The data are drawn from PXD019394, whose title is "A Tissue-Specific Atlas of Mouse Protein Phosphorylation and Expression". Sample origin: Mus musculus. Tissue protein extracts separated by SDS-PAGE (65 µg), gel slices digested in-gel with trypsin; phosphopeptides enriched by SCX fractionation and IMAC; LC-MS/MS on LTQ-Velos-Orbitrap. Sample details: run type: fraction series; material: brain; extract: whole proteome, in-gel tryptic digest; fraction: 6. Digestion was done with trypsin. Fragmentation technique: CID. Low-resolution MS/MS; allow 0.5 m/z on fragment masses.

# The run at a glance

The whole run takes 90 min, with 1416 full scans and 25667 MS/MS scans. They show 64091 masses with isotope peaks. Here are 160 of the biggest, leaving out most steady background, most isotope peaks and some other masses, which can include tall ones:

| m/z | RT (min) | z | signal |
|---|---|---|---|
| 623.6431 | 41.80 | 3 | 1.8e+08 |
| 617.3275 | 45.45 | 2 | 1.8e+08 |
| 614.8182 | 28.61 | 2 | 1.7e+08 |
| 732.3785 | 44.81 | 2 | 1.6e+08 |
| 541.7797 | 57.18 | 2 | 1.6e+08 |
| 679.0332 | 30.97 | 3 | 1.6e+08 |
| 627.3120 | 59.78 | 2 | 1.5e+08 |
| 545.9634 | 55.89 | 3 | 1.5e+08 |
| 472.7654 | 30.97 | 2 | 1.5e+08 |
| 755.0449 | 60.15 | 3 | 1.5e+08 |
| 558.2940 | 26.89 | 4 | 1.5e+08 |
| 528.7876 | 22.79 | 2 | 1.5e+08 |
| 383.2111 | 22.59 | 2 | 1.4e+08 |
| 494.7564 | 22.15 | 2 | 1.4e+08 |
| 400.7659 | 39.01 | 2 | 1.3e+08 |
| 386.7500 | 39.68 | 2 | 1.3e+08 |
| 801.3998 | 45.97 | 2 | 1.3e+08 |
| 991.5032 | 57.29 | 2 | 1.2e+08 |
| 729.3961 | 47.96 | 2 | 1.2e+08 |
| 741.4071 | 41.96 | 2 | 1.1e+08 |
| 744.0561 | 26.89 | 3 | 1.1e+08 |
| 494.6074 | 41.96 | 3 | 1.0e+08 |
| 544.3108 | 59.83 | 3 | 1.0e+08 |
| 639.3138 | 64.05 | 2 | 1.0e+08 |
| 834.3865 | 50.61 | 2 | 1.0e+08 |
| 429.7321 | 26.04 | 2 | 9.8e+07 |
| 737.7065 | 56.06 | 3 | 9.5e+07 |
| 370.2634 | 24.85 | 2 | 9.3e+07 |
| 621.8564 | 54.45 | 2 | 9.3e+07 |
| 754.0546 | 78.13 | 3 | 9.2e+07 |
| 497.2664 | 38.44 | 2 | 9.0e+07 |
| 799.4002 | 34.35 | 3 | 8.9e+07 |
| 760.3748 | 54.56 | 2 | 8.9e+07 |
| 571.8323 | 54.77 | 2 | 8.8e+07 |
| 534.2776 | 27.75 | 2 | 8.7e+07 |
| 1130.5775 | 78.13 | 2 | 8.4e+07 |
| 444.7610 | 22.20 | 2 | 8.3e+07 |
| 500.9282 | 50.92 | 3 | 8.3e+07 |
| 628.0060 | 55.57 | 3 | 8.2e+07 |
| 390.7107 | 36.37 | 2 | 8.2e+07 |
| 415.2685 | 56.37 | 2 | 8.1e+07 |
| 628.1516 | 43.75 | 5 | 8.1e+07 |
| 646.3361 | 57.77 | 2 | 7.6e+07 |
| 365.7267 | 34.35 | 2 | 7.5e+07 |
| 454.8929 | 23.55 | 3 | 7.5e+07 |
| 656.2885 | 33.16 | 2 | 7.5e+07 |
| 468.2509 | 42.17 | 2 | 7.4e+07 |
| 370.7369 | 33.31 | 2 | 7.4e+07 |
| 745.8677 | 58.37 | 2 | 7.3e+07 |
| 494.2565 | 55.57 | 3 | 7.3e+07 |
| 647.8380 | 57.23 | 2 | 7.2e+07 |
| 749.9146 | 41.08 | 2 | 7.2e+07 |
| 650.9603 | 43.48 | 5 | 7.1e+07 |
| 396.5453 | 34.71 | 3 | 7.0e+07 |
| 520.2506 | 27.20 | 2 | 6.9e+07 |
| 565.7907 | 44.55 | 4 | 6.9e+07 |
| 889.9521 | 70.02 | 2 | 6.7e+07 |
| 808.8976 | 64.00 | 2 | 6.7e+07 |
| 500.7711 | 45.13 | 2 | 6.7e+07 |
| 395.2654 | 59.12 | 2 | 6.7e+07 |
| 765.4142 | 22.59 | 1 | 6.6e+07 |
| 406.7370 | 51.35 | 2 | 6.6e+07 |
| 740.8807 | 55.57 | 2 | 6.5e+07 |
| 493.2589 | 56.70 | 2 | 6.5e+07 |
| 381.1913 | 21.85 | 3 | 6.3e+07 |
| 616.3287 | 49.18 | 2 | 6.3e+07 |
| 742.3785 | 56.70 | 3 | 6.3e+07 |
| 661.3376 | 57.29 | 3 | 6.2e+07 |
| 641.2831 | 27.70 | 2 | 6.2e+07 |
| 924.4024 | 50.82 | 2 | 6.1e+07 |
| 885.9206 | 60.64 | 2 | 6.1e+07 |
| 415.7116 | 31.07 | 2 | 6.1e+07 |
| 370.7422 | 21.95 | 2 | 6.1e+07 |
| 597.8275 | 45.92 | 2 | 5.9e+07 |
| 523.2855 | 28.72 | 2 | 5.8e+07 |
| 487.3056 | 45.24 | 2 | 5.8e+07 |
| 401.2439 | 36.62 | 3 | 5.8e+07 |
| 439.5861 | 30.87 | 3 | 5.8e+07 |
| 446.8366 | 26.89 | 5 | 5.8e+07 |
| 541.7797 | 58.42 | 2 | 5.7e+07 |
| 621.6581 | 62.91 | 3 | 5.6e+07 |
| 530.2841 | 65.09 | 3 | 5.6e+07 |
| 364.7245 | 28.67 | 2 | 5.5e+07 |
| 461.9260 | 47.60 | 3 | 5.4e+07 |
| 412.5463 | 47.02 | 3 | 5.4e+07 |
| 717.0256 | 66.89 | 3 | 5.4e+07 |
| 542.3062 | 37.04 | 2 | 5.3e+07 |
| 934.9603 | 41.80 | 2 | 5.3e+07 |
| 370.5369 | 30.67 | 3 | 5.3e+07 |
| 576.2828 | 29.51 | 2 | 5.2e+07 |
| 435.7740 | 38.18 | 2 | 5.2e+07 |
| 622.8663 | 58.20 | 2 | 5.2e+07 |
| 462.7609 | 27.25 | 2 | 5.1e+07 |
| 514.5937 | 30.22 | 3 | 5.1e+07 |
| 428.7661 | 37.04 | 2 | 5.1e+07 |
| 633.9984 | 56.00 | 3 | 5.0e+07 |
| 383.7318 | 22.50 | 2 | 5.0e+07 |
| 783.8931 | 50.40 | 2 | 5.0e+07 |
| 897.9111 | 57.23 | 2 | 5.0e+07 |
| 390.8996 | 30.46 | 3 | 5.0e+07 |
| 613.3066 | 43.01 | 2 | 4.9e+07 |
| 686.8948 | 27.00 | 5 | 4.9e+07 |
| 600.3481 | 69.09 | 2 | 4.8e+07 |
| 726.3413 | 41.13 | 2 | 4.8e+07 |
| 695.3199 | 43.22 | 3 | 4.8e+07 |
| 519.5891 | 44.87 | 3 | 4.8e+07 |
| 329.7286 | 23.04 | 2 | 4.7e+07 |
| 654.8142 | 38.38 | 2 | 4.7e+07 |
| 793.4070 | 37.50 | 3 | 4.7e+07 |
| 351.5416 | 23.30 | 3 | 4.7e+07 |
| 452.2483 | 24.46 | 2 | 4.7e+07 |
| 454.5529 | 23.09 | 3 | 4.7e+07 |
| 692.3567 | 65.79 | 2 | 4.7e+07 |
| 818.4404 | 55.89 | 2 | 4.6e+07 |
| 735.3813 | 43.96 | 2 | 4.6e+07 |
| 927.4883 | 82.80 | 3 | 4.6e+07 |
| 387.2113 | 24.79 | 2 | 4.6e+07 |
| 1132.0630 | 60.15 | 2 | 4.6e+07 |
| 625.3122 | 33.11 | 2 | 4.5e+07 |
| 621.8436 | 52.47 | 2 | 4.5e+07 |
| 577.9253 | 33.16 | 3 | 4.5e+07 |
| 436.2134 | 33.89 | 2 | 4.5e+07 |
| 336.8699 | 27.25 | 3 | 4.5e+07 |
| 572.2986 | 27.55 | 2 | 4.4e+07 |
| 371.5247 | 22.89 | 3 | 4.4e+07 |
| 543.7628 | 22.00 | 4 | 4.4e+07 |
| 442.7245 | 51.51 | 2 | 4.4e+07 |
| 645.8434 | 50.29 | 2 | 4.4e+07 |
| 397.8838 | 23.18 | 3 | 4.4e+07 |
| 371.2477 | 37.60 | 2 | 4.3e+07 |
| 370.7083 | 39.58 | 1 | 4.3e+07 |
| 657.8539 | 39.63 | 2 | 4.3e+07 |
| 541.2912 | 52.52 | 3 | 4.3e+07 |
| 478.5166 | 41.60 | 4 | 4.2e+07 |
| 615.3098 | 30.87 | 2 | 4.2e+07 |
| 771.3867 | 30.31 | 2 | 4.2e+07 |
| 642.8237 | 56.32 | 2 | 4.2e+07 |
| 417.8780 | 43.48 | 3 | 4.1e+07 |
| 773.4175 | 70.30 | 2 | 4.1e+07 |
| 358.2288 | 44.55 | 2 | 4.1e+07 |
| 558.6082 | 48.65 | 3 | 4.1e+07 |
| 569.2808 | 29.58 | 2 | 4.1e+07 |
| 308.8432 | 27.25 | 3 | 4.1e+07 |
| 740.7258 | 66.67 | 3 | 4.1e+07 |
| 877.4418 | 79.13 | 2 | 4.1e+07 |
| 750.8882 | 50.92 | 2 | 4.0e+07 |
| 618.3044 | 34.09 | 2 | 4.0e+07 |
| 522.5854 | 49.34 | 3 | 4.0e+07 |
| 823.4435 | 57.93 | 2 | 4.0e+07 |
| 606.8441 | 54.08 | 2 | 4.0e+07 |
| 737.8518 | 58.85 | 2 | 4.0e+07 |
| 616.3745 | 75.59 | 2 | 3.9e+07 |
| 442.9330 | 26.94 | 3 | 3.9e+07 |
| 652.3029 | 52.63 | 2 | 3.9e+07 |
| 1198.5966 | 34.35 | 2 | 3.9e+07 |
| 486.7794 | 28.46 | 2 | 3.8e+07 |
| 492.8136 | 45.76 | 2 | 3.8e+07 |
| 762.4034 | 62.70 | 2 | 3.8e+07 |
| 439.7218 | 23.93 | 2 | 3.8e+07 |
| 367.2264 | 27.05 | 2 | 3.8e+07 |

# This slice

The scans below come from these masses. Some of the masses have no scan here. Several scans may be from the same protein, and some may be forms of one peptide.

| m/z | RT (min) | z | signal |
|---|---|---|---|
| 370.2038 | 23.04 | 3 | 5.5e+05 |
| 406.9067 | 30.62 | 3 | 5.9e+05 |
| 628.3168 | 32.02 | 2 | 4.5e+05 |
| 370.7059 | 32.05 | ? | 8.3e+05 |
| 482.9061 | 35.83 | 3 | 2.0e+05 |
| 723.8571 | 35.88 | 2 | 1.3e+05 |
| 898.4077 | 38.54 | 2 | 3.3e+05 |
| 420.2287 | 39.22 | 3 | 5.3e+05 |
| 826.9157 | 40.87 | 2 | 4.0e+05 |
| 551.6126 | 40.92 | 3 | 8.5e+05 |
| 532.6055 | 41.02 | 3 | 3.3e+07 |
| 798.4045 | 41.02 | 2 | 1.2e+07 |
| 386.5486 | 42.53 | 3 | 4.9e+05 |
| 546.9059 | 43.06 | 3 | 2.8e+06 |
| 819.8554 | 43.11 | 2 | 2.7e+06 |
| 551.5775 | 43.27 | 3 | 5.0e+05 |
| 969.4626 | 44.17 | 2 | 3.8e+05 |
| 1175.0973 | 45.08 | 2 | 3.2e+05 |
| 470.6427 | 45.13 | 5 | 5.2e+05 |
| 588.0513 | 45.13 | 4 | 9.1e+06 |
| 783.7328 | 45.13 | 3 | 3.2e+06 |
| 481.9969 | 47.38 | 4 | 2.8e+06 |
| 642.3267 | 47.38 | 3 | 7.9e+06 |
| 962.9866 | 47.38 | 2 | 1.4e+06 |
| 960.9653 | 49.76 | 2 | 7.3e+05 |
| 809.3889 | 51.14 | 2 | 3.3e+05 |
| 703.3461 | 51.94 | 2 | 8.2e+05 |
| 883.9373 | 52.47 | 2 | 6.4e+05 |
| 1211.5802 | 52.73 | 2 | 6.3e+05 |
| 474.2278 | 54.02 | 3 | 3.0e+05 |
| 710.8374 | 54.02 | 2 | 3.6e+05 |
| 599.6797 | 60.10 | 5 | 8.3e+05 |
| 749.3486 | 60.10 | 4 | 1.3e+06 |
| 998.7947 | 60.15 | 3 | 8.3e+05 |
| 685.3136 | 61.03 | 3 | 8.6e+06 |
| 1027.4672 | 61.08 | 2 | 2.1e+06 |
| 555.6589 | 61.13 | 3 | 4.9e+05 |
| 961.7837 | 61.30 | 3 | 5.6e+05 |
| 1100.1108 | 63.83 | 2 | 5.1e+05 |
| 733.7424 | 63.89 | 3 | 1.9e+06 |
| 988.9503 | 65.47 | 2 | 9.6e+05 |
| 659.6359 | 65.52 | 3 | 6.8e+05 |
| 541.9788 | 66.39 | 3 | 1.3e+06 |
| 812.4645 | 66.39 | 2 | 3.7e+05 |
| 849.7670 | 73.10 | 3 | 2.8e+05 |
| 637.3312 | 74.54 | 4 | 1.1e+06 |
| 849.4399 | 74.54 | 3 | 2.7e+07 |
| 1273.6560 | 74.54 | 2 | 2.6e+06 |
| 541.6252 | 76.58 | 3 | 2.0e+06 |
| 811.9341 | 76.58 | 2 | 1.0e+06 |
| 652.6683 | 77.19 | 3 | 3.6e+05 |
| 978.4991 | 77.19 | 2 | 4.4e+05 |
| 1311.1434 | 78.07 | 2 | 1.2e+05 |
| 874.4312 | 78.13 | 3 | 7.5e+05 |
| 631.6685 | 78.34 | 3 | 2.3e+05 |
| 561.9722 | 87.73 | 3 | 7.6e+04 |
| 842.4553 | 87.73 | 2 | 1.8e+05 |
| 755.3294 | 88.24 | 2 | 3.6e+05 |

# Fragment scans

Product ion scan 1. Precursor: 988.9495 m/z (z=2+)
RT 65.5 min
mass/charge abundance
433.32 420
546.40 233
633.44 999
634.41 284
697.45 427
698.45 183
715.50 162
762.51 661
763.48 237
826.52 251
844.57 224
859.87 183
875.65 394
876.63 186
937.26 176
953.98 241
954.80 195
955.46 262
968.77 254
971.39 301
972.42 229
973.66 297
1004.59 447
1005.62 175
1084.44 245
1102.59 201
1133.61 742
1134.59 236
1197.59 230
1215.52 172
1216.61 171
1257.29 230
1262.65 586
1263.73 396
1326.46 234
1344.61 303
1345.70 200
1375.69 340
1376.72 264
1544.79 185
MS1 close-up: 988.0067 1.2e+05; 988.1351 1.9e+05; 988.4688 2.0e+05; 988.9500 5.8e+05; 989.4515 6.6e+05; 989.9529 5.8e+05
Ranking:
1. EESQQLEEELESLEER (confidence 0.99)
From: Phosphatidylinositol-3-phosphate phosphatase MTMR7 (Mtmr7, Q9Z2C9)
Assignments:
433.32 → y3
546.40 → y4
633.44 → y5
762.51 → y6
875.65 → y7
1004.59 → y8
1133.61 → y9
1262.65 → y10
1375.69 → y11
715.50 → b6
844.57 → b7
973.66 → b8
1102.59 → b9
1215.52 → b10
1344.61 → b11
1544.79 → b13
697.45 → b6-H2O
826.52 → b7-H2O
955.46 → b8-H2O
1197.59 → b10-H2O
634.41 → y5 isotope
763.48 → y6 isotope
876.63 → y7 isotope
1005.62 → y8 isotope
1134.59 → y9 isotope
1263.73 → y10 isotope
1345.70 → b11 isotope
1376.72 → y11 isotope

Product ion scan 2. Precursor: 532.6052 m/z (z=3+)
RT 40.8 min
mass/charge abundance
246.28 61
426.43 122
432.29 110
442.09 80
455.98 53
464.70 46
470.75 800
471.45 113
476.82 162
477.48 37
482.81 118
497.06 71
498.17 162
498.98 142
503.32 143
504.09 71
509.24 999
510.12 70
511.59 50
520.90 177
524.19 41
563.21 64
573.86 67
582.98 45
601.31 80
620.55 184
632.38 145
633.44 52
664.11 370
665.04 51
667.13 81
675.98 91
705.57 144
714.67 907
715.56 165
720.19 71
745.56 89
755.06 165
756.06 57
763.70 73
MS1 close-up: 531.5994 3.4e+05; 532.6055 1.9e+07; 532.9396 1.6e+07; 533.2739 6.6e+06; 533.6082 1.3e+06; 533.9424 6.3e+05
Ranking:
1. APTSDEIHITVGEAR (confidence 0.99)
From: Protein kinase C gamma type (Prkcg, P63318)
Assignments:
246.28 → y2
432.29 → y4
632.38 → y6
745.56 → y7
442.09 → y8++
498.17 → y9++
620.55 → y11++
664.11 → y12++
714.67 → y13++
476.82 → y13+++
509.24 → y14+++
601.31 → b6
426.43 → b8++
482.81 → b9++
582.98 → b11++
675.98 → b13++
705.57 → y13-H2O++
573.86 → b11-H2O++
667.13 → b13-H2O++
633.44 → y6 isotope

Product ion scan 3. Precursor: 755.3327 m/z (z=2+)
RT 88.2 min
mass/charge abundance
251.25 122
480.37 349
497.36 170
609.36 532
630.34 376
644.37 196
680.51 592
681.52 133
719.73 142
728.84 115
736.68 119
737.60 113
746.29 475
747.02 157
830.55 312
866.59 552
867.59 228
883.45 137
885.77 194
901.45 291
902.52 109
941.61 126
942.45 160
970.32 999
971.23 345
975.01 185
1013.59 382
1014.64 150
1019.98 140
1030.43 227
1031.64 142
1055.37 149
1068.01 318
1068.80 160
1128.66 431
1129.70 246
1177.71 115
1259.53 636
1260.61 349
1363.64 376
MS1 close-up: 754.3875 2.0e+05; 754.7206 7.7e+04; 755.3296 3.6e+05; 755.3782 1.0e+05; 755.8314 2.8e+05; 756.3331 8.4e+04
Ranking:
1. SYMDFWAEFWK (confidence 0.99)
From: Acetoacetyl-CoA synthetase (Aacs, Q9D2R0)
Assignments:
480.37 → y3
609.36 → y4
680.51 → y5
866.59 → y6
1013.59 → y7
1128.66 → y8
1259.53 → y9
630.34 → y9++
251.25 → b2
497.36 → b4
644.37 → b5
830.55 → b6
901.45 → b7
1030.43 → b8
1177.71 → b9
1363.64 → b10
883.45 → b7-H2O
746.29 → prec-H2O++
681.52 → y5 isotope
867.59 → y6 isotope
902.52 → b7 isotope
1014.64 → y7 isotope
1129.70 → y8 isotope
1260.61 → y9 isotope

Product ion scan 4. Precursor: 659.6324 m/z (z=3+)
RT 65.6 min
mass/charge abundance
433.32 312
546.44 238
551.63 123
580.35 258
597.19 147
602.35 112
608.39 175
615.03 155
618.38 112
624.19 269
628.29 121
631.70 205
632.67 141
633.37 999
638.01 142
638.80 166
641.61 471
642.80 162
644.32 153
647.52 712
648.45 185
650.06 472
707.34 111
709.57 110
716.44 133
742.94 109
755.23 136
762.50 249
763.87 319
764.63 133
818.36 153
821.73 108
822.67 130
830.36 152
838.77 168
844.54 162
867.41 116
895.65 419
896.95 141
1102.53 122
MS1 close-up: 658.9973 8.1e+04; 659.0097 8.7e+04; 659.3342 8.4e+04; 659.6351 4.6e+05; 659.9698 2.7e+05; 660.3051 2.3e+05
Same neutral mass as scan 1, at another charge and at about the same time. Recurring here: scan 1's b7, b9, y3, y4, y5 and y6.
Ranking:
1. EESQQLEEELESLEER (confidence 0.99)
From: Phosphatidylinositol-3-phosphate phosphatase MTMR7 (Mtmr7, Q9Z2C9)
Assignments:
433.32 → y3
546.44 → y4
633.37 → y5
762.50 → y6
602.35 → b5
844.54 → b7
1102.53 → b9
608.39 → b10++
716.44 → b12++
763.87 → b13-H2O++

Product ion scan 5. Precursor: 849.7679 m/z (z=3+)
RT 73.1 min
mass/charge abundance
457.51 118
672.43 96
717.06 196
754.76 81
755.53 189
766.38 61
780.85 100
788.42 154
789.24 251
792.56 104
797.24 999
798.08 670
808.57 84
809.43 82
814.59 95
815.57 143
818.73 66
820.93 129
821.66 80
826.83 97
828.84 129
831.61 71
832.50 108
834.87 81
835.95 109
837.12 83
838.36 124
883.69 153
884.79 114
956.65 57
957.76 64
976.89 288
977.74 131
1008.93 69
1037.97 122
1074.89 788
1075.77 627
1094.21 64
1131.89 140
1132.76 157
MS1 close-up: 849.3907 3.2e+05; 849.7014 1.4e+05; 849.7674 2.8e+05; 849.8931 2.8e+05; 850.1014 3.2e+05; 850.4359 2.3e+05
Ranking:
1. ATLNPVWNETFVFN[Deamidated]LKPGDVER (confidence 0.45)
2. ATLNPVWN[Deamidated]ETFVFNLKPGDVER (confidence 0.20)
Positional isomers that this scan does not fully resolve.
From: Protein kinase C gamma type (Prkcg, P63318), if the peptide is right
Assignments, assuming the first:
672.43 → y6
457.51 → y8++
883.69 → y15++
976.89 → y16++
1074.89 → y18++
717.06 → y18+++
1131.89 → y19++
792.56 → y20+++

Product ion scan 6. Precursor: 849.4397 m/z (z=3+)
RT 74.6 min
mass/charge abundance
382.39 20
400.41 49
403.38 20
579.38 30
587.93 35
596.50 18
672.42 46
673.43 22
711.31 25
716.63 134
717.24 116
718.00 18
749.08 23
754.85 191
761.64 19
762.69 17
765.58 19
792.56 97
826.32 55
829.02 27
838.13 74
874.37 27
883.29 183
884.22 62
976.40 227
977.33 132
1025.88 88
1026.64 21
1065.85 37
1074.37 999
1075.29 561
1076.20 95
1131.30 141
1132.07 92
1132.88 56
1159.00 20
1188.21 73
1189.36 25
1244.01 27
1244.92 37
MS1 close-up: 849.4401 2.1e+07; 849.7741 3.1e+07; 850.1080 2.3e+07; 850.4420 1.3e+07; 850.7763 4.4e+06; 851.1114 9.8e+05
Ranking:
1. ATLNPVWNETFVFNLKPGDVER (confidence 0.90)
From: Protein kinase C gamma type (Prkcg, P63318)
Assignments:
403.38 → y3
672.42 → y6
587.93 → y10++
711.31 → y12++
883.29 → y15++
976.40 → y16++
1025.88 → y17++
1074.37 → y18++
716.63 → y18+++
1131.30 → y19++
754.85 → y19+++
792.56 → y20+++
400.41 → b4
596.50 → b6
579.38 → b6-NH3
673.43 → y6 isotope

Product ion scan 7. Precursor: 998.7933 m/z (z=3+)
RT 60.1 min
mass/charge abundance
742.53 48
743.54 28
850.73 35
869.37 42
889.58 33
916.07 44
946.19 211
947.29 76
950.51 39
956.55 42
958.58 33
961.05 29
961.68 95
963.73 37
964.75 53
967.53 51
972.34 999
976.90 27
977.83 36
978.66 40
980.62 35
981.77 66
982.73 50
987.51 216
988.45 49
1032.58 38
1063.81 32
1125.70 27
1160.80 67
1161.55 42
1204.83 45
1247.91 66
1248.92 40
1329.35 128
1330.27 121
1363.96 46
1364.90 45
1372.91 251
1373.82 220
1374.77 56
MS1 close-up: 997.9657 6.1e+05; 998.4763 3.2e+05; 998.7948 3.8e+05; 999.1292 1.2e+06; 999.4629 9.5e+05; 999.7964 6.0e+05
Ranking:
1. LHSYSSPTFC[Carbamidomethyl]DHC[Carbamidomethyl]GSLLYGLVHQGMK (confidence 0.90)
From: Protein kinase C gamma type (Prkcg, P63318)
Assignments:
869.37 → y8
1032.58 → y9
1329.35 → y23++
1372.91 → y24++

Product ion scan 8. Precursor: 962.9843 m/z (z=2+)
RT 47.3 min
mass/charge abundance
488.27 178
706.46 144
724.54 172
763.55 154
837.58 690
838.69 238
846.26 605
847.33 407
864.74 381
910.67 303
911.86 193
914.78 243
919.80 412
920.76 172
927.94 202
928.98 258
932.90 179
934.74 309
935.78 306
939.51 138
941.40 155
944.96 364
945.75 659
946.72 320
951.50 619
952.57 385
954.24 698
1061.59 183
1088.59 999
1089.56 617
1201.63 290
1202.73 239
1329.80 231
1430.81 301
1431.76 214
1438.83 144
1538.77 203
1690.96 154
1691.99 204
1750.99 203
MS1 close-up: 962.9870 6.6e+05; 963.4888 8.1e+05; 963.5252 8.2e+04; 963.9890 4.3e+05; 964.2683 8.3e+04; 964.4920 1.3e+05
Ranking:
1. PHFLTQLHSTFQTPDR (confidence 0.99)
From: Protein kinase C gamma type (Prkcg, P63318)
Assignments:
488.27 → y4
763.55 → y6
951.50 → y8
1088.59 → y9
1201.63 → y10
1329.80 → y11
1430.81 → y12
1690.96 → y14
846.26 → y14++
914.78 → y15++
724.54 → b6
837.58 → b7
1061.59 → b9
1538.77 → b13
1750.99 → b15
706.46 → b6-H2O
954.24 → prec-H2O++
838.69 → b7 isotope
952.57 → y8 isotope
1089.56 → y9 isotope
1202.73 → y10 isotope
1431.76 → y12 isotope

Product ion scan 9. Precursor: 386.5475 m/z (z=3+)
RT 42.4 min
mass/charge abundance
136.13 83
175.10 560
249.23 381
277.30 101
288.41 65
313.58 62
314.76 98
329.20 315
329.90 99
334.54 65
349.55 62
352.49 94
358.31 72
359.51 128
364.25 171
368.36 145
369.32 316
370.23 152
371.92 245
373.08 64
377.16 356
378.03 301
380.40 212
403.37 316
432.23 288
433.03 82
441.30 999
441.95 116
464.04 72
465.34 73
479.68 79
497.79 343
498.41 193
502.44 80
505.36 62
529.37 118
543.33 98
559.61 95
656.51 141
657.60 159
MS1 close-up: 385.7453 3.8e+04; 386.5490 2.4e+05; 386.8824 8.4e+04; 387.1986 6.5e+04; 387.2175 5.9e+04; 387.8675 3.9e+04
Ranking:
1. YLEHLVIDR (confidence 0.99)
From: Transforming growth factor-beta receptor-associated protein 1 (Tgfbrap1, Q3UR70)
Assignments:
175.10 → y1
403.37 → y3
502.44 → y4
377.16 → y6++
441.30 → y7++
497.79 → y8++
277.30 → b2
543.33 → b4
656.51 → b5
369.32 → b6-H2O++
249.23 → a2
136.13 → imm. Y

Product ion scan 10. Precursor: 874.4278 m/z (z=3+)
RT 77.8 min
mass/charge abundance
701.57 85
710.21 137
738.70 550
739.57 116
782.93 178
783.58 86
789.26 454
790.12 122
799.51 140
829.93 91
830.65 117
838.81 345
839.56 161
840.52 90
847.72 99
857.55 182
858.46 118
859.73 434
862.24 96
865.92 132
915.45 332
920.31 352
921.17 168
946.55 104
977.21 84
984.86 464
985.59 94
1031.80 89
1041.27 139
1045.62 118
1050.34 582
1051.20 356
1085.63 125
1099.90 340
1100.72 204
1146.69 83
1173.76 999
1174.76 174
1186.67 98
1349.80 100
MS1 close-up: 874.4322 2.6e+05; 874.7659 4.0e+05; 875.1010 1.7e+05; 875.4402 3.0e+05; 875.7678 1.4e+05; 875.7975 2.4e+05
Ranking:
1. LYFVMEYVTGGDLM[Oxidation]YHIQQLGK (confidence 0.90)
From: Protein kinase C gamma type (Prkcg, P63318)
Assignments:
710.21 → y12++
738.70 → y13++
789.26 → y14++
838.81 → y15++
920.31 → y16++
984.86 → y17++
1050.34 → y18++
1099.90 → y19++
946.55 → b7
1045.62 → b8
1146.69 → b9

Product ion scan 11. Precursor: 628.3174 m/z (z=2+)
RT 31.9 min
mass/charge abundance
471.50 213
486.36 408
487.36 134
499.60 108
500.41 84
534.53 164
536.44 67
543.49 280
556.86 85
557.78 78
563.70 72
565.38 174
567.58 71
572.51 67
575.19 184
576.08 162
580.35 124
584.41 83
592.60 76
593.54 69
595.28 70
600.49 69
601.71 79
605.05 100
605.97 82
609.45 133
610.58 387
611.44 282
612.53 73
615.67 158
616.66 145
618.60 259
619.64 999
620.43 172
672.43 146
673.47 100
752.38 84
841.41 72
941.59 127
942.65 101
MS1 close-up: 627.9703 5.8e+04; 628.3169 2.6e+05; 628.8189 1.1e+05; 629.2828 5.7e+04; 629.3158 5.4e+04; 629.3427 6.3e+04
Ranking:
1. LGSGPD[Carbamidomethyl]GEPTIR (confidence 0.70)
From: Protein kinase C gamma type (Prkcg, P63318), if the peptide is right
Assignments:
486.36 → y4
615.67 → y5
672.43 → y6
941.59 → y8
471.50 → y8++
543.49 → y10++
584.41 → b6
752.38 → b8-H2O
619.64 → prec-H2O++
487.36 → y4 isotope

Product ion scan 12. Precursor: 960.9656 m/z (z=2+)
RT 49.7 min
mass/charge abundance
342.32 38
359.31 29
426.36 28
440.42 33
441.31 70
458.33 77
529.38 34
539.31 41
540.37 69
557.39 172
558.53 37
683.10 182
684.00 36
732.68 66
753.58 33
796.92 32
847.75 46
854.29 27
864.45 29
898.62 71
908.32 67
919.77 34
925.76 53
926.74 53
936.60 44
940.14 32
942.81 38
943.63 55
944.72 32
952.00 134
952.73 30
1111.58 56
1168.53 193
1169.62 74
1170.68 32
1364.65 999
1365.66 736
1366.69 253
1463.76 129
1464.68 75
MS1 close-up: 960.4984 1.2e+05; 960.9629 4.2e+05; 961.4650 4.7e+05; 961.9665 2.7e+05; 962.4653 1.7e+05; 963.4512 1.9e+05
Ranking:
1. QVMVVPVGPTC[Carbamidomethyl]DEYAQK (confidence 0.90)
From: Threonine--tRNA ligase 1, cytoplasmic (Tars1, Q9D0R2)
Assignments:
1111.58 → y9
1168.53 → y10
1364.65 → y12
683.10 → y12++
1463.76 → y13
359.31 → b3
458.33 → b4
557.39 → b5
753.58 → b7
342.32 → b3-NH3
440.42 → b4-H2O
441.31 → b4-NH3
539.31 → b5-H2O
540.37 → b5-NH3
529.38 → a5
952.00 → prec-H2O++
558.53 → b5 isotope
1169.62 → y10 isotope
1365.66 → y12 isotope
1464.68 → y13 isotope

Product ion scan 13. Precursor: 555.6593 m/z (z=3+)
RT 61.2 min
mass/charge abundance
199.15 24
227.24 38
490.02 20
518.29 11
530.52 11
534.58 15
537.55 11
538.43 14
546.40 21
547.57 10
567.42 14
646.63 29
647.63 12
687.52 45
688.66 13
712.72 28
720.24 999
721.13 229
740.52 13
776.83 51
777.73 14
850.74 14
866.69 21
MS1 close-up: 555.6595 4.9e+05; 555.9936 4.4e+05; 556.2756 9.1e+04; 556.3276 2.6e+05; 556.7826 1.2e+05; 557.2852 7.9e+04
Ranking:
1. IIFYSLIKPSINEK (confidence 0.99)
From: ATP-dependent RNA helicase SUPV3L1, mitochondrial (Supv3l1, Q80YD1)
Assignments:
687.52 → y6
646.63 → y11++
720.24 → y12++
776.83 → y13++
227.24 → b2
850.74 → b7
490.02 → b8++
199.15 → a2
688.66 → y6 isotope

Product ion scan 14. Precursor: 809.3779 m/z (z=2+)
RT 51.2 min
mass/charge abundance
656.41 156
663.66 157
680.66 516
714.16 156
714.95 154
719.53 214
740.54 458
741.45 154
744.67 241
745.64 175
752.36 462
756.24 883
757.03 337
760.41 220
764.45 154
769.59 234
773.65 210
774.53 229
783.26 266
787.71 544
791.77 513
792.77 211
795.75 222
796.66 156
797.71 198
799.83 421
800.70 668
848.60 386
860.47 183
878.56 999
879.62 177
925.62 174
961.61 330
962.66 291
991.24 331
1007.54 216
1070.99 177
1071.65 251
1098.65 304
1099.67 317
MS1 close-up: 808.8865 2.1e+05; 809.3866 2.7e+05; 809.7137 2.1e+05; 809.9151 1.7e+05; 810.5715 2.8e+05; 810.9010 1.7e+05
Ranking: unassigned

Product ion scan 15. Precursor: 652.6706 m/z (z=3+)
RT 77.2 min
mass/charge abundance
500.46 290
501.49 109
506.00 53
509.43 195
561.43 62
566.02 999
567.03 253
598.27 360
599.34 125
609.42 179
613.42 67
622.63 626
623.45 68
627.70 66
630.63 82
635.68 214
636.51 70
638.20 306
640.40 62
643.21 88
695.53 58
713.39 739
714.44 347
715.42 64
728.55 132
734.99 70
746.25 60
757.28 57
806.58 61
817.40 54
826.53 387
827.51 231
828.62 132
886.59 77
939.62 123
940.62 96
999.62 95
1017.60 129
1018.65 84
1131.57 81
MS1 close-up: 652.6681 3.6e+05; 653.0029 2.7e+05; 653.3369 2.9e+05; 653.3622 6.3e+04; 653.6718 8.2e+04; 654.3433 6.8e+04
Ranking:
1. TAQVC[Carbamidomethyl]SVASLLLDPYYR (confidence 0.99)
From: Phosphatidylinositol-3-phosphate phosphatase MTMR7 (Mtmr7, Q9Z2C9)
Assignments:
598.27 → y4
713.39 → y5
826.53 → y6
939.62 → y7
817.40 → b8
1017.60 → b10
509.43 → b10++
566.02 → b11++
622.63 → b12++
728.55 → b14++
561.43 → y9-H2O++
886.59 → b9-H2O
999.62 → b10-H2O
500.46 → b10-H2O++
613.42 → b12-H2O++
599.34 → y4 isotope
714.44 → y5 isotope
827.51 → y6 isotope
1018.65 → b10 isotope

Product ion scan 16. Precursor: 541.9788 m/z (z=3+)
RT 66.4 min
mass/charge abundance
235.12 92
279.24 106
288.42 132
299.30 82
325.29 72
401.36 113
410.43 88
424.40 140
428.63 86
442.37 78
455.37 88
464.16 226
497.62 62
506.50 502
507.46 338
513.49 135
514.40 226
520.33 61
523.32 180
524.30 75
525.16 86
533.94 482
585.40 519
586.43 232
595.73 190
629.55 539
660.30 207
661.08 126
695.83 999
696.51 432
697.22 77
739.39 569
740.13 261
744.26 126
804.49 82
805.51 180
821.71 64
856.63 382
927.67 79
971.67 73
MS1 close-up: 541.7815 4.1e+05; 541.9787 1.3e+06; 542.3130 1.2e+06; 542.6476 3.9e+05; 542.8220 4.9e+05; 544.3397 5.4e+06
Ranking:
1. FSAELIQHIPLSLR (confidence 0.90)
From: ATP-dependent RNA helicase SUPV3L1, mitochondrial (Supv3l1, Q80YD1)
Assignments:
288.42 → y2
585.40 → y5
279.24 → y7+++
595.73 → y10++
695.83 → y12++
739.39 → y13++
235.12 → b2
464.16 → y12+++ or b8++
586.43 → y5 isotope

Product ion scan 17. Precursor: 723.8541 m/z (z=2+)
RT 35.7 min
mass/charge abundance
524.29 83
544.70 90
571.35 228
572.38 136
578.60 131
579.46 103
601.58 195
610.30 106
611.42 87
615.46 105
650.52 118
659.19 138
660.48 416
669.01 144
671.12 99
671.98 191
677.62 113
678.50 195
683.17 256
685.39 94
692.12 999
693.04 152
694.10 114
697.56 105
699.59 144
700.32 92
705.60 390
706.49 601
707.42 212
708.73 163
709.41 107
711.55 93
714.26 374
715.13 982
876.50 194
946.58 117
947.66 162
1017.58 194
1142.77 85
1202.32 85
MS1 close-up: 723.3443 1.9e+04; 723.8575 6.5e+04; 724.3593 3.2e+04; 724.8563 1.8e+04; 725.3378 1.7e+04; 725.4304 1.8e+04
Ranking:
1. M[Oxidation]ASGHTFQPDLVK (confidence 0.99)
From: Acetoacetyl-CoA synthetase (Aacs, Q9D2R0)
Assignments:
571.35 → y5
699.59 → y6
947.66 → y8
650.52 → y12++
876.50 → b8
601.58 → b11++ or b6
715.13 → prec-H2O++

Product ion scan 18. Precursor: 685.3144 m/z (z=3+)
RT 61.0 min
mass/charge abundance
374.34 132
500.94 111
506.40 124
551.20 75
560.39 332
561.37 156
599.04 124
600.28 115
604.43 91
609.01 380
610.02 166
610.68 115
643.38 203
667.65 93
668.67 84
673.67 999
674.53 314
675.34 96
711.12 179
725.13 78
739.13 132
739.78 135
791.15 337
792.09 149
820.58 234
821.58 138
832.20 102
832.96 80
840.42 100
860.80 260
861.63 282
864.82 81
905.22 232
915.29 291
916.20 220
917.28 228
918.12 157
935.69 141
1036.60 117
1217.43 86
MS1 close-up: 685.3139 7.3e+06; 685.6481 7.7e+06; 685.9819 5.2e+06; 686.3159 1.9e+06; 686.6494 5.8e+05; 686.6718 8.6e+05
Ranking:
1. QPTFC[Carbamidomethyl]SHC[Carbamidomethyl]TDFIWGIGK (confidence 0.99)
From: Protein kinase C gamma type (Prkcg, P63318)
Assignments:
374.34 → y4
560.39 → y5
673.67 → y6
820.58 → y7
935.69 → y8
1036.60 → y9
599.04 → y10++
667.65 → y11++
711.12 → y12++
791.15 → y13++
864.82 → y14++
915.29 → y15++
610.68 → y15+++
840.42 → b7-H2O
500.94 → b8-H2O++
551.20 → b9-H2O++
609.01 → b10-H2O++
739.13 → b12-H2O++
561.37 → y5 isotope
674.53 → y6 isotope
821.58 → y7 isotope

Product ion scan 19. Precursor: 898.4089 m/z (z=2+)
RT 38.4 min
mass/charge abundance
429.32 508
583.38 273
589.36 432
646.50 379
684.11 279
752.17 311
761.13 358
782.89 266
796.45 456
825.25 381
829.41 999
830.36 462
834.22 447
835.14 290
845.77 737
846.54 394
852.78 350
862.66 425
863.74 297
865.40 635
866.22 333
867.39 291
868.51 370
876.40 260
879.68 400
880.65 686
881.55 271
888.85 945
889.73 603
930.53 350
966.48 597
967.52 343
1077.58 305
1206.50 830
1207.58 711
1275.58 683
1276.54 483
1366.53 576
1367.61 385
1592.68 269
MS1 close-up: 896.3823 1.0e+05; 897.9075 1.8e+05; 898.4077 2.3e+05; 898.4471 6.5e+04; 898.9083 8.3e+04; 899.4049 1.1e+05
Ranking:
1. RC[Carbamidomethyl]HEFVTFEC[Carbamidomethyl]PGAGK at M+1 (confidence 0.99)
From: Protein kinase C gamma type (Prkcg, P63318)
Assignments:
429.32 → y5
589.36 → y6
865.40 → y8
966.48 → y9
583.38 → b4
829.41 → b6
930.53 → b7
1077.58 → b8
1206.50 → b9
1366.53 → b10
684.11 → b10++
761.13 → b12++
796.45 → b13++
888.85 → prec-H2O++
830.36 → b6 isotope
866.22 → y8 isotope
967.52 → y9 isotope
1207.58 → b9 isotope
1367.61 → b10 isotope

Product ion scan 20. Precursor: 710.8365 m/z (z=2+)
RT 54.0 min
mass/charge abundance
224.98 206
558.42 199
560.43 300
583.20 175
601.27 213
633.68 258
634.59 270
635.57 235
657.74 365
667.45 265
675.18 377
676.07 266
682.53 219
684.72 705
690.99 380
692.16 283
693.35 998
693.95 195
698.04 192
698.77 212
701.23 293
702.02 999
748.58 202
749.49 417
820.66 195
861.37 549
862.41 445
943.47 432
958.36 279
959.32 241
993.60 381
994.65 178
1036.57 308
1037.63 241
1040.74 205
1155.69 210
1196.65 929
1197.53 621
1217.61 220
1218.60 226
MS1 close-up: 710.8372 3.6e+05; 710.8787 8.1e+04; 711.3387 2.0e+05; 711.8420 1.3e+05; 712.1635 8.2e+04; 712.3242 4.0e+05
Relative to scan 18, this peptide measures about 633.26 Da lighter. The peaks in common include that scan's y5, y7, y9 and y11++.
Ranking:
1. SHC[Carbamidomethyl]TDFIWGIGK (confidence 0.99)
From: Protein kinase C gamma type (Prkcg, P63318)
Assignments:
560.43 → y5
820.66 → y7
1036.57 → y9
1196.65 → y10
667.45 → y11++
224.98 → b2
601.27 → b5
861.37 → b7
1217.61 → b10
583.20 → b5-H2O
702.02 → prec-H2O++
1037.63 → y9 isotope
1197.53 → y10 isotope

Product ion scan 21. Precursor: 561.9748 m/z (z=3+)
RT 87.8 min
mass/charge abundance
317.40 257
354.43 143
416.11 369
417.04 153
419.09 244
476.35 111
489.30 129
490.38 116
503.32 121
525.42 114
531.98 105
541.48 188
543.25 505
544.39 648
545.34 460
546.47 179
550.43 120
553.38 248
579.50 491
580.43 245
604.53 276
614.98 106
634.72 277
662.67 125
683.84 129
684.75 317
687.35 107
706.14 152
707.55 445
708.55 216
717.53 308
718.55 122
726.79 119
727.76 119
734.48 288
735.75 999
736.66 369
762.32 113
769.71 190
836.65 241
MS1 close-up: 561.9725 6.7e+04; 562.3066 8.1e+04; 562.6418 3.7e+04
Ranking:
1. TLFLELMEQYVVAK (confidence 0.99)
From: Plexin-B2 (Plxnb2, B2RXS4)
Assignments:
317.40 → y3
579.50 → y5
707.55 → y6
354.43 → y6++
836.65 → y7
419.09 → y7++
735.75 → y12++
604.53 → b5
717.53 → b6
489.30 → b8++
553.38 → b9++
684.75 → b11++
769.71 → b13++
544.39 → b9-H2O++
416.11 → b7-H2O++ or y4
580.43 → y5 isotope
708.55 → y6 isotope
718.55 → b6 isotope

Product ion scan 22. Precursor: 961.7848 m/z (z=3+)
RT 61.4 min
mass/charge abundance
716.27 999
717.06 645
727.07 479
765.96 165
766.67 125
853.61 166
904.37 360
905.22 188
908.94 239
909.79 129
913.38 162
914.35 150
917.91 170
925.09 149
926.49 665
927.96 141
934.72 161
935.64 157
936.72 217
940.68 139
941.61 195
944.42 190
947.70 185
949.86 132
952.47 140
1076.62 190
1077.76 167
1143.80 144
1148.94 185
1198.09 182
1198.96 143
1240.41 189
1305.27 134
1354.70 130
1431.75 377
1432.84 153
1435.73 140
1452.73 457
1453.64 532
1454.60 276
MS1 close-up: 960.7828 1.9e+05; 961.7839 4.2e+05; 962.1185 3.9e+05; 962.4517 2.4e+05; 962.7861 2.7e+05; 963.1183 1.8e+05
Ranking:
1. LLNQEEGEYYNVPVADADN[Deamidated]C[Carbamidomethyl]SLLQK (confidence 0.70)
2. LLNQEEGEYYNVPVADADNC[Carbamidomethyl]SLLQ[Deamidated]K (confidence 0.10)
Positional isomers that this scan does not fully resolve.
From: Protein kinase C gamma type (Prkcg, P63318), if the peptide is right
Assignments, assuming the first:
1431.75 → y13
716.27 → y13++
765.96 → y14++
904.37 → y16++
1143.80 → y20++
913.38 → b8
1076.62 → b9
1452.73 → b12
727.07 → b12++
917.91 → b16++
1148.94 → b20++
1305.27 → b23++
908.94 → b16-H2O++
1432.84 → y13 isotope

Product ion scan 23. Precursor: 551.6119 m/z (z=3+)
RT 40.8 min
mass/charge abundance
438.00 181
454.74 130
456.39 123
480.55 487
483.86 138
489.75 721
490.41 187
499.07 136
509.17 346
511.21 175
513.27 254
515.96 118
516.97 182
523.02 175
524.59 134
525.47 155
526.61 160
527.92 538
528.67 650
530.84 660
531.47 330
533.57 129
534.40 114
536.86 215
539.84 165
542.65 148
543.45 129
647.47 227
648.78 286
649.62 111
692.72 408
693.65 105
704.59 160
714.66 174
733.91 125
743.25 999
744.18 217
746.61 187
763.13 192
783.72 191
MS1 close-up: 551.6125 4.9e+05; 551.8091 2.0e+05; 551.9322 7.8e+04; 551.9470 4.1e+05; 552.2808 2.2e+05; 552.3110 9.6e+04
Ranking: no reliable match

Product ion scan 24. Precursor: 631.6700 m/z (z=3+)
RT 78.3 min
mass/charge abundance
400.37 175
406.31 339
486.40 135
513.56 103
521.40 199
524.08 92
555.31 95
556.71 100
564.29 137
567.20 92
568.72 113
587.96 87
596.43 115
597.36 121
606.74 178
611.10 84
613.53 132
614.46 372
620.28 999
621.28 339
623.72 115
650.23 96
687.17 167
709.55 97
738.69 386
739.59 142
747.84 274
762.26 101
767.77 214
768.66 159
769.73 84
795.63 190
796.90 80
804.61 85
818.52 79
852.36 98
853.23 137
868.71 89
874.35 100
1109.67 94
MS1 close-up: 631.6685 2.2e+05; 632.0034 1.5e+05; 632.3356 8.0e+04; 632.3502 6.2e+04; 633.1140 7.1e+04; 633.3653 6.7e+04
Relative to scan 6, this peptide measures about 653.31 Da lighter. Shared peaks include scan 6's b4 and b6. Shifted by that mass, divided by the ion's charge: scan 6's y15++ to 556.71 (y9++ here), y18++ to 747.84 (y12++ here), y19++ to 804.61 (y13++ here).
Ranking:
1. ATLNPVWNETFVFNLK (confidence 0.99)
From: Protein kinase C gamma type (Prkcg, P63318)
Assignments:
521.40 → y4
620.28 → y5
868.71 → y7
556.71 → y9++
747.84 → y12++
804.61 → y13++
400.37 → b4
596.43 → b6
513.56 → b9++
687.17 → b12++
874.35 → b15++
738.69 → y12-H2O++
621.28 → y5 isotope

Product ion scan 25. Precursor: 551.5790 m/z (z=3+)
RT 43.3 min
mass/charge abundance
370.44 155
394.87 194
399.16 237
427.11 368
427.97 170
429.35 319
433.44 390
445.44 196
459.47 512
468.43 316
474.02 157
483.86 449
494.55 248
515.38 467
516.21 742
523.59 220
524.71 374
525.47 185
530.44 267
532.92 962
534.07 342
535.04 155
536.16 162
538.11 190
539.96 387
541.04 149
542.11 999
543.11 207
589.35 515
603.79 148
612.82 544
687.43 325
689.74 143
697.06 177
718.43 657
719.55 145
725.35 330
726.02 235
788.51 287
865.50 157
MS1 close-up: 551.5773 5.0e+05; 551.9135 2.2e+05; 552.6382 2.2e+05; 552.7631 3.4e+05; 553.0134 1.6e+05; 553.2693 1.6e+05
Ranking:
1. C[Propionamide]HEFVTFEC[Carbamidomethyl]PGAGK (confidence 0.60)
From: Protein kinase C gamma type (Prkcg, P63318), if the peptide is right
Assignments:
429.35 → y5
589.35 → y6
718.43 → y7
865.50 → y8
433.44 → y8++
483.86 → y9++
687.43 → b5
788.51 → b6
394.87 → b6++
468.43 → b7++
532.92 → b8++
612.82 → b9++
689.74 → b11++
725.35 → b12++
603.79 → b9-H2O++
719.55 → y7 isotope

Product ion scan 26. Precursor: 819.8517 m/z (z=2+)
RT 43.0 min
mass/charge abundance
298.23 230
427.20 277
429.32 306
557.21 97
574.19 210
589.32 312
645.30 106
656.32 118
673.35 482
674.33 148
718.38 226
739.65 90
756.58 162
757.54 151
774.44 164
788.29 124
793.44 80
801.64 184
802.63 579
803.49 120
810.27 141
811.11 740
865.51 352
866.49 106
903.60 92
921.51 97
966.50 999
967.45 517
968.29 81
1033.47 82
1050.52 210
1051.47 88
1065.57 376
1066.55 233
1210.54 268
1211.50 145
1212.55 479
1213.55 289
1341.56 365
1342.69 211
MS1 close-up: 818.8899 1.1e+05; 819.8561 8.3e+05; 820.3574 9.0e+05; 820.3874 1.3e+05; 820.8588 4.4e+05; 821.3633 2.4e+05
Ranking:
1. C[Carbamidomethyl]HEFVTFEC[Carbamidomethyl]PGAGK (confidence 0.99)
From: Protein kinase C gamma type (Prkcg, P63318)
Assignments:
429.32 → y5
589.32 → y6
718.38 → y7
865.51 → y8
966.50 → y9
1065.57 → y10
1212.55 → y11
1341.56 → y12
298.23 → b2
427.20 → b3
574.19 → b4
673.35 → b5
774.44 → b6
921.51 → b7
1050.52 → b8
1210.54 → b9
557.21 → b4-NH3
656.32 → b5-NH3
645.30 → a5
811.11 → prec-H2O++
674.33 → b5 isotope
866.49 → y8 isotope
967.45 → y9 isotope
1051.47 → b8 isotope
1066.55 → y10 isotope
1211.50 → b9 isotope
1213.55 → y11 isotope
1342.69 → y12 isotope

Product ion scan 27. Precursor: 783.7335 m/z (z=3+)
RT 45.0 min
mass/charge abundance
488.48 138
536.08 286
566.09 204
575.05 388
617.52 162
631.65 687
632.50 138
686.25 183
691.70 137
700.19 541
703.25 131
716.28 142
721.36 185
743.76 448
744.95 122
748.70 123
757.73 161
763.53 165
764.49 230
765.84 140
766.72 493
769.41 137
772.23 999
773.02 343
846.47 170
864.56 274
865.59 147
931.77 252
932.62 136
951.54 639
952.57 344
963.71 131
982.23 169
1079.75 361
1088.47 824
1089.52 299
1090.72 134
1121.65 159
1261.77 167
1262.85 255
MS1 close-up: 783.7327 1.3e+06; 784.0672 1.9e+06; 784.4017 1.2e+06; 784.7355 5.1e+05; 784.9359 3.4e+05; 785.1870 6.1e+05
Compared with scan 8, the neutral mass is about 424.22 Da heavier. Recurring here: that scan's y4, y6 and y8. Shifted by that mass: that scan's b7 to 1261.77 (b12 here).
Ranking:
1. GPGGRPHFLTQLHSTFQTPDR (confidence 0.90)
From: Protein kinase C gamma type (Prkcg, P63318)
Assignments:
488.48 → y4
763.53 → y6
864.56 → y7
951.54 → y8
716.28 → y12++
772.23 → y13++
575.05 → b11++
1261.77 → b12
631.65 → b12++
700.19 → b13++
743.76 → b14++
931.77 → b17++
982.23 → b18++
566.09 → b11-H2O++
1088.47 → y9 or b20++
865.59 → y7 isotope
952.57 → y8 isotope

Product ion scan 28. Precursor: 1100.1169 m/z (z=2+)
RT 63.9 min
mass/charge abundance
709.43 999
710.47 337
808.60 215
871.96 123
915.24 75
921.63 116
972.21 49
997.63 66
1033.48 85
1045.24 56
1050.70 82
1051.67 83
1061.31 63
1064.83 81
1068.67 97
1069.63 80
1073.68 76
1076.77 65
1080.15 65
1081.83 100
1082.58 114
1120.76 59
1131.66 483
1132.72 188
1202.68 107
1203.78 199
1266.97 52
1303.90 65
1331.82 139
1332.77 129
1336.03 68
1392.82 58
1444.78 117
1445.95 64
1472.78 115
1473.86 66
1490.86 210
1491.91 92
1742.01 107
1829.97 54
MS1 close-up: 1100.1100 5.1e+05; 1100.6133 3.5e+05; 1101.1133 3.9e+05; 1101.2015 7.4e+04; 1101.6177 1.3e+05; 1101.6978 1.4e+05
Ranking:
1. GTVISPAELEAPILVPHTAQR (confidence 0.90)
From: Vacuolar protein sorting-associated protein 52 homolog (Vps52, Q8C754)
Assignments:
709.43 → y6
808.60 → y7
921.63 → y8
1131.66 → y10
1202.68 → y11
1331.82 → y12
1444.78 → y13
1742.01 → y16
871.96 → y16++
915.24 → y17++
997.63 → b10
1068.67 → b11
1490.86 → b15
1050.70 → b11-H2O
710.47 → y6 isotope
1069.63 → b11 isotope
1132.72 → y10 isotope
1332.77 → y12 isotope
1445.95 → y13 isotope
1491.91 → b15 isotope

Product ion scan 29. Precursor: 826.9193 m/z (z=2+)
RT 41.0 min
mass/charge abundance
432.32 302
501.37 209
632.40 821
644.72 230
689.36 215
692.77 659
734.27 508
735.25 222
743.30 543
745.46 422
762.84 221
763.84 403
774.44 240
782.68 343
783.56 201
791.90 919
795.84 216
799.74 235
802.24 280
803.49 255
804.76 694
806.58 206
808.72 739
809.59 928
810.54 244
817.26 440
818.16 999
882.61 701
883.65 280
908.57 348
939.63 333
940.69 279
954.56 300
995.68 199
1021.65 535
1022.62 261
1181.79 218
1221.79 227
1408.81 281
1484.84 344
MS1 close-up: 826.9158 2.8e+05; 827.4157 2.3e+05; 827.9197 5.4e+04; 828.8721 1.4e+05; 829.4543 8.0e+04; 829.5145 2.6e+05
Against scan 2, this peptide measures about 57.03 Da heavier. Recurring here: that scan's y4, y6 and y7. Moved by the same mass, divided by the ion's charge: that scan's y12++ to 692.77, y13++ to 743.30.
Ranking:
1. APTSDE[Carbamidomethyl]IHITVGEAR (confidence 0.60)
2. APTSD[Carbamidomethyl]EIHITVGEAR (confidence 0.10)
Positional isomers that this scan does not fully resolve.
From: Protein kinase C gamma type (Prkcg, P63318), if the peptide is right
Assignments, assuming the first:
432.32 → y4
632.40 → y6
745.46 → y7
882.61 → y8
995.68 → y9
1181.79 → y10
692.77 → y12++
1484.84 → y13
743.30 → y13++
908.57 → b8
1021.65 → b9
1221.79 → b11
818.16 → prec-H2O++
883.65 → y8 isotope
1022.62 → b9 isotope

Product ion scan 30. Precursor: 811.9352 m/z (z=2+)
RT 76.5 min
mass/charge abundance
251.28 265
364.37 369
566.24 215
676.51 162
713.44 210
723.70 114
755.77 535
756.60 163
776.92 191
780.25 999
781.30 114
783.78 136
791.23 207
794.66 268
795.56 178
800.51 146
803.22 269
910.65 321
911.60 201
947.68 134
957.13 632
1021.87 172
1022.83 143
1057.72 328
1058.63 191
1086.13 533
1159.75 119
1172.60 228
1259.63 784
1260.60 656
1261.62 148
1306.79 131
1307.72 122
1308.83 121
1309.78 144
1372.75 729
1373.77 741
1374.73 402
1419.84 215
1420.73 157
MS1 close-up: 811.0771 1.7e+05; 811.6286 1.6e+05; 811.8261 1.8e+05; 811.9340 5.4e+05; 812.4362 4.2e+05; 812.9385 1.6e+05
Ranking:
1. LHISDFSFLM[Oxidation]VLGK (confidence 0.99)
From: Protein kinase C gamma type (Prkcg, P63318)
Assignments:
676.51 → y6
910.65 → y8
1057.72 → y9
1172.60 → y10
1259.63 → y11
1372.75 → y12
755.77 → y13++
251.28 → b2
364.37 → b3
566.24 → b5
713.44 → b6
800.51 → b7
947.68 → b8
1306.79 → b11
1419.84 → b12
803.22 → prec-H2O++
911.60 → y8 isotope
1058.63 → y9 isotope
1260.60 → y11 isotope
1307.72 → b11 isotope
1373.77 → y12 isotope
1420.73 → b12 isotope

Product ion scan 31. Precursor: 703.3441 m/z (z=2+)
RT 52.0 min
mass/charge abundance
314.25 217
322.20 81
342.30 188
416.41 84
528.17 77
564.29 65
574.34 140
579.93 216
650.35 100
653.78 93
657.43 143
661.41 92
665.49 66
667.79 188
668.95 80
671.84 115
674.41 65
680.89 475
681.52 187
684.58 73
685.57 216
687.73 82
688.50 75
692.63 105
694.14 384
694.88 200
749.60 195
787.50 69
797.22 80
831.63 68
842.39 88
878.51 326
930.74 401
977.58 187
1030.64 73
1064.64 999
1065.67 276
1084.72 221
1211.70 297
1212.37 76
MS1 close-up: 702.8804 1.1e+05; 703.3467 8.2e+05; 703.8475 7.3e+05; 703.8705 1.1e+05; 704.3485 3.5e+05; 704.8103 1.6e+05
Ranking:
1. DALESTLAETEAR (confidence 0.25)
Assignments:
977.58 → y9
930.74 → b9
694.14 → prec-H2O++

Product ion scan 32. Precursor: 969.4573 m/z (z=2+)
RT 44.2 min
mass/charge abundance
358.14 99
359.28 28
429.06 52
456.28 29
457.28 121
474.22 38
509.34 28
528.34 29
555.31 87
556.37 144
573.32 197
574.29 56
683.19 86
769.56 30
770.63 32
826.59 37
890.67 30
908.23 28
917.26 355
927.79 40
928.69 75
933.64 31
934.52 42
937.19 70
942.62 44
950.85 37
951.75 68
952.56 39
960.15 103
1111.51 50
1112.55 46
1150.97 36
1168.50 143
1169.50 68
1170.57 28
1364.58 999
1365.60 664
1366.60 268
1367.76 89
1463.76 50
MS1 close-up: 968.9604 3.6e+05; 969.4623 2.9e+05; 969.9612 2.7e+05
Ranking:
1. QVM[Oxidation]VVPVGPTC[Carbamidomethyl]DEYAQK at M+1 (confidence 0.75)
From: Threonine--tRNA ligase 1, cytoplasmic (Tars1, Q9D0R2), if the peptide is right
Assignments:
509.34 → y4
1111.51 → y9
1168.50 → y10
1364.58 → y12
683.19 → y12++
1463.76 → y13
474.22 → b4
573.32 → b5
769.56 → b7
826.59 → b8
358.14 → b3-NH3
456.28 → b4-H2O
457.28 → b4-NH3
555.31 → b5-H2O
556.37 → b5-NH3 or y9++
960.15 → prec-H2O++
359.28 → b3-NH3 isotope
574.29 → b5 isotope
1169.50 → y10 isotope
1365.60 → y12 isotope

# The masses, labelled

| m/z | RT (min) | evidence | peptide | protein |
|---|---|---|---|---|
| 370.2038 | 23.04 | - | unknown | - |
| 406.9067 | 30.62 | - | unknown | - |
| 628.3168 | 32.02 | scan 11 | LGSGPD[Carbamidomethyl]GEPTIR (uncertain) | Prkcg, if the peptide is right |
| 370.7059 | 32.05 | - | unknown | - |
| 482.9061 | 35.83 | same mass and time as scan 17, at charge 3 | M[Oxidation]ASGHTFQPDLVK | Aacs |
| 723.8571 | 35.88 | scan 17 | M[Oxidation]ASGHTFQPDLVK | Aacs |
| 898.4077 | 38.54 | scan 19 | RC[Carbamidomethyl]HEFVTFEC[Carbamidomethyl]PGAGK at M+1 | Prkcg |
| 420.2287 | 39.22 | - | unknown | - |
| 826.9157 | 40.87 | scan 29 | APTSDE[Carbamidomethyl]IHITVGEAR (uncertain) | Prkcg, if the peptide is right |
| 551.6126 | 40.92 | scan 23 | unknown | - |
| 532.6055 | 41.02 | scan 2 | APTSDEIHITVGEAR | Prkcg |
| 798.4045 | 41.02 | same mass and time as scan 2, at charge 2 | APTSDEIHITVGEAR | Prkcg |
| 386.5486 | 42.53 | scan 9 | YLEHLVIDR | Tgfbrap1 |
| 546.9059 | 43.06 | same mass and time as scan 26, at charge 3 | C[Carbamidomethyl]HEFVTFEC[Carbamidomethyl]PGAGK | Prkcg |
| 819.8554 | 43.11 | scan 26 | C[Carbamidomethyl]HEFVTFEC[Carbamidomethyl]PGAGK | Prkcg |
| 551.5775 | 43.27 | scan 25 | C[Propionamide]HEFVTFEC[Carbamidomethyl]PGAGK (uncertain) | Prkcg, if the peptide is right |
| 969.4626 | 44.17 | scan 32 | QVM[Oxidation]VVPVGPTC[Carbamidomethyl]DEYAQK at M+1 (uncertain) | Tars1, if the peptide is right |
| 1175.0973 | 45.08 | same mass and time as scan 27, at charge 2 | GPGGRPHFLTQLHSTFQTPDR | Prkcg |
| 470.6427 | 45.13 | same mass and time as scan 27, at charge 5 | GPGGRPHFLTQLHSTFQTPDR | Prkcg |
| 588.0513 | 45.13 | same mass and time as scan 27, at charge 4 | GPGGRPHFLTQLHSTFQTPDR | Prkcg |
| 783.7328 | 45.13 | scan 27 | GPGGRPHFLTQLHSTFQTPDR | Prkcg |
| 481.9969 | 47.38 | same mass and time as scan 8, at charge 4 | PHFLTQLHSTFQTPDR | Prkcg |
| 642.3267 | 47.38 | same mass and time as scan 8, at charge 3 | PHFLTQLHSTFQTPDR | Prkcg |
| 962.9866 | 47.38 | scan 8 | PHFLTQLHSTFQTPDR | Prkcg |
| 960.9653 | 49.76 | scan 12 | QVMVVPVGPTC[Carbamidomethyl]DEYAQK | Tars1 |
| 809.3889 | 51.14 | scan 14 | unknown | - |
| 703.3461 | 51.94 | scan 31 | DALESTLAETEAR (only a guess) | - |
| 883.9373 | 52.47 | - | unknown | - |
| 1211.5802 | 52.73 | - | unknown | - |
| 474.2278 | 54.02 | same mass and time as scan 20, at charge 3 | SHC[Carbamidomethyl]TDFIWGIGK | Prkcg |
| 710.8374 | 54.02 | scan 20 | SHC[Carbamidomethyl]TDFIWGIGK | Prkcg |
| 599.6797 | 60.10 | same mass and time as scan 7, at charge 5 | LHSYSSPTFC[Carbamidomethyl]DHC[Carbamidomethyl]GSLLYGLVHQGMK | Prkcg |
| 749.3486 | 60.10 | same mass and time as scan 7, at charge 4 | LHSYSSPTFC[Carbamidomethyl]DHC[Carbamidomethyl]GSLLYGLVHQGMK | Prkcg |
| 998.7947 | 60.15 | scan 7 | LHSYSSPTFC[Carbamidomethyl]DHC[Carbamidomethyl]GSLLYGLVHQGMK | Prkcg |
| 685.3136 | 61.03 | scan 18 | QPTFC[Carbamidomethyl]SHC[Carbamidomethyl]TDFIWGIGK | Prkcg |
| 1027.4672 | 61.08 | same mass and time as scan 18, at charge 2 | QPTFC[Carbamidomethyl]SHC[Carbamidomethyl]TDFIWGIGK | Prkcg |
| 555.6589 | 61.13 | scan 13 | IIFYSLIKPSINEK | Supv3l1 |
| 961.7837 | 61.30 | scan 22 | LLNQEEGEYYNVPVADADN[Deamidated]C[Carbamidomethyl]SLLQK (uncertain) | Prkcg, if the peptide is right |
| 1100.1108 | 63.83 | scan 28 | GTVISPAELEAPILVPHTAQR | Vps52 |
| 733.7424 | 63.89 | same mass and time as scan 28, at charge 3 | GTVISPAELEAPILVPHTAQR | Vps52 |
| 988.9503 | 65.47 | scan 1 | EESQQLEEELESLEER | Mtmr7 |
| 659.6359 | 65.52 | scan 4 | EESQQLEEELESLEER | Mtmr7 |
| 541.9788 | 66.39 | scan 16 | FSAELIQHIPLSLR | Supv3l1 |
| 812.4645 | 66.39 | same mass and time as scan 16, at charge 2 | FSAELIQHIPLSLR | Supv3l1 |
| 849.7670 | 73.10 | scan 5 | ATLNPVWNETFVFN[Deamidated]LKPGDVER (only a guess) | Prkcg, if the peptide is right |
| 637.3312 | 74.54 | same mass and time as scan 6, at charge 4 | ATLNPVWNETFVFNLKPGDVER | Prkcg |
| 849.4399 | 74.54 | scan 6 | ATLNPVWNETFVFNLKPGDVER | Prkcg |
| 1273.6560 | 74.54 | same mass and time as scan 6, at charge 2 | ATLNPVWNETFVFNLKPGDVER | Prkcg |
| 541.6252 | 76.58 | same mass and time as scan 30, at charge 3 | LHISDFSFLM[Oxidation]VLGK | Prkcg |
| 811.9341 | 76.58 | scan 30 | LHISDFSFLM[Oxidation]VLGK | Prkcg |
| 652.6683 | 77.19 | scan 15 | TAQVC[Carbamidomethyl]SVASLLLDPYYR | Mtmr7 |
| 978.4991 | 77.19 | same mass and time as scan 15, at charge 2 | TAQVC[Carbamidomethyl]SVASLLLDPYYR | Mtmr7 |
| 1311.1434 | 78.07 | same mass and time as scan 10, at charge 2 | LYFVMEYVTGGDLM[Oxidation]YHIQQLGK | Prkcg |
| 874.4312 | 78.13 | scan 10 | LYFVMEYVTGGDLM[Oxidation]YHIQQLGK | Prkcg |
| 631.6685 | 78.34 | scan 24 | ATLNPVWNETFVFNLK | Prkcg |
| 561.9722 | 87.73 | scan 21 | TLFLELMEQYVVAK | Plxnb2 |
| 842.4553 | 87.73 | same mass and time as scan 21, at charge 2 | TLFLELMEQYVVAK | Plxnb2 |
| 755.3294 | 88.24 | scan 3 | SYMDFWAEFWK | Aacs |

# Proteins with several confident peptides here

- Scans 1, 4 and 15: 2 peptides of Phosphatidylinositol-3-phosphate phosphatase MTMR7 (Mtmr7, Q9Z2C9). These scans cover residues 345-361 and 526-541 of its 660 residues.
- Scans 2, 6, 7, 8, 10, 18, 19, 20, 24, 26, 27 and 30: 12 peptides of Protein kinase C gamma type (Prkcg, P63318). These scans cover residues 45-61, 76-90, 105-130, 167-181, 217-238, 346-359 and 409-451 of its 697 residues. Scans 5, 11, 22, 25 and 29 may belong here too.
- Scans 3 and 17: 2 peptides of Acetoacetyl-CoA synthetase (Aacs, Q9D2R0). These scans cover residues 57-67 and 589-601 of its 672 residues.
- Scans 13 and 16: 2 peptides of ATP-dependent RNA helicase SUPV3L1, mitochondrial (Supv3l1, Q80YD1). These scans cover residues 438-451 and 556-569 of its 779 residues.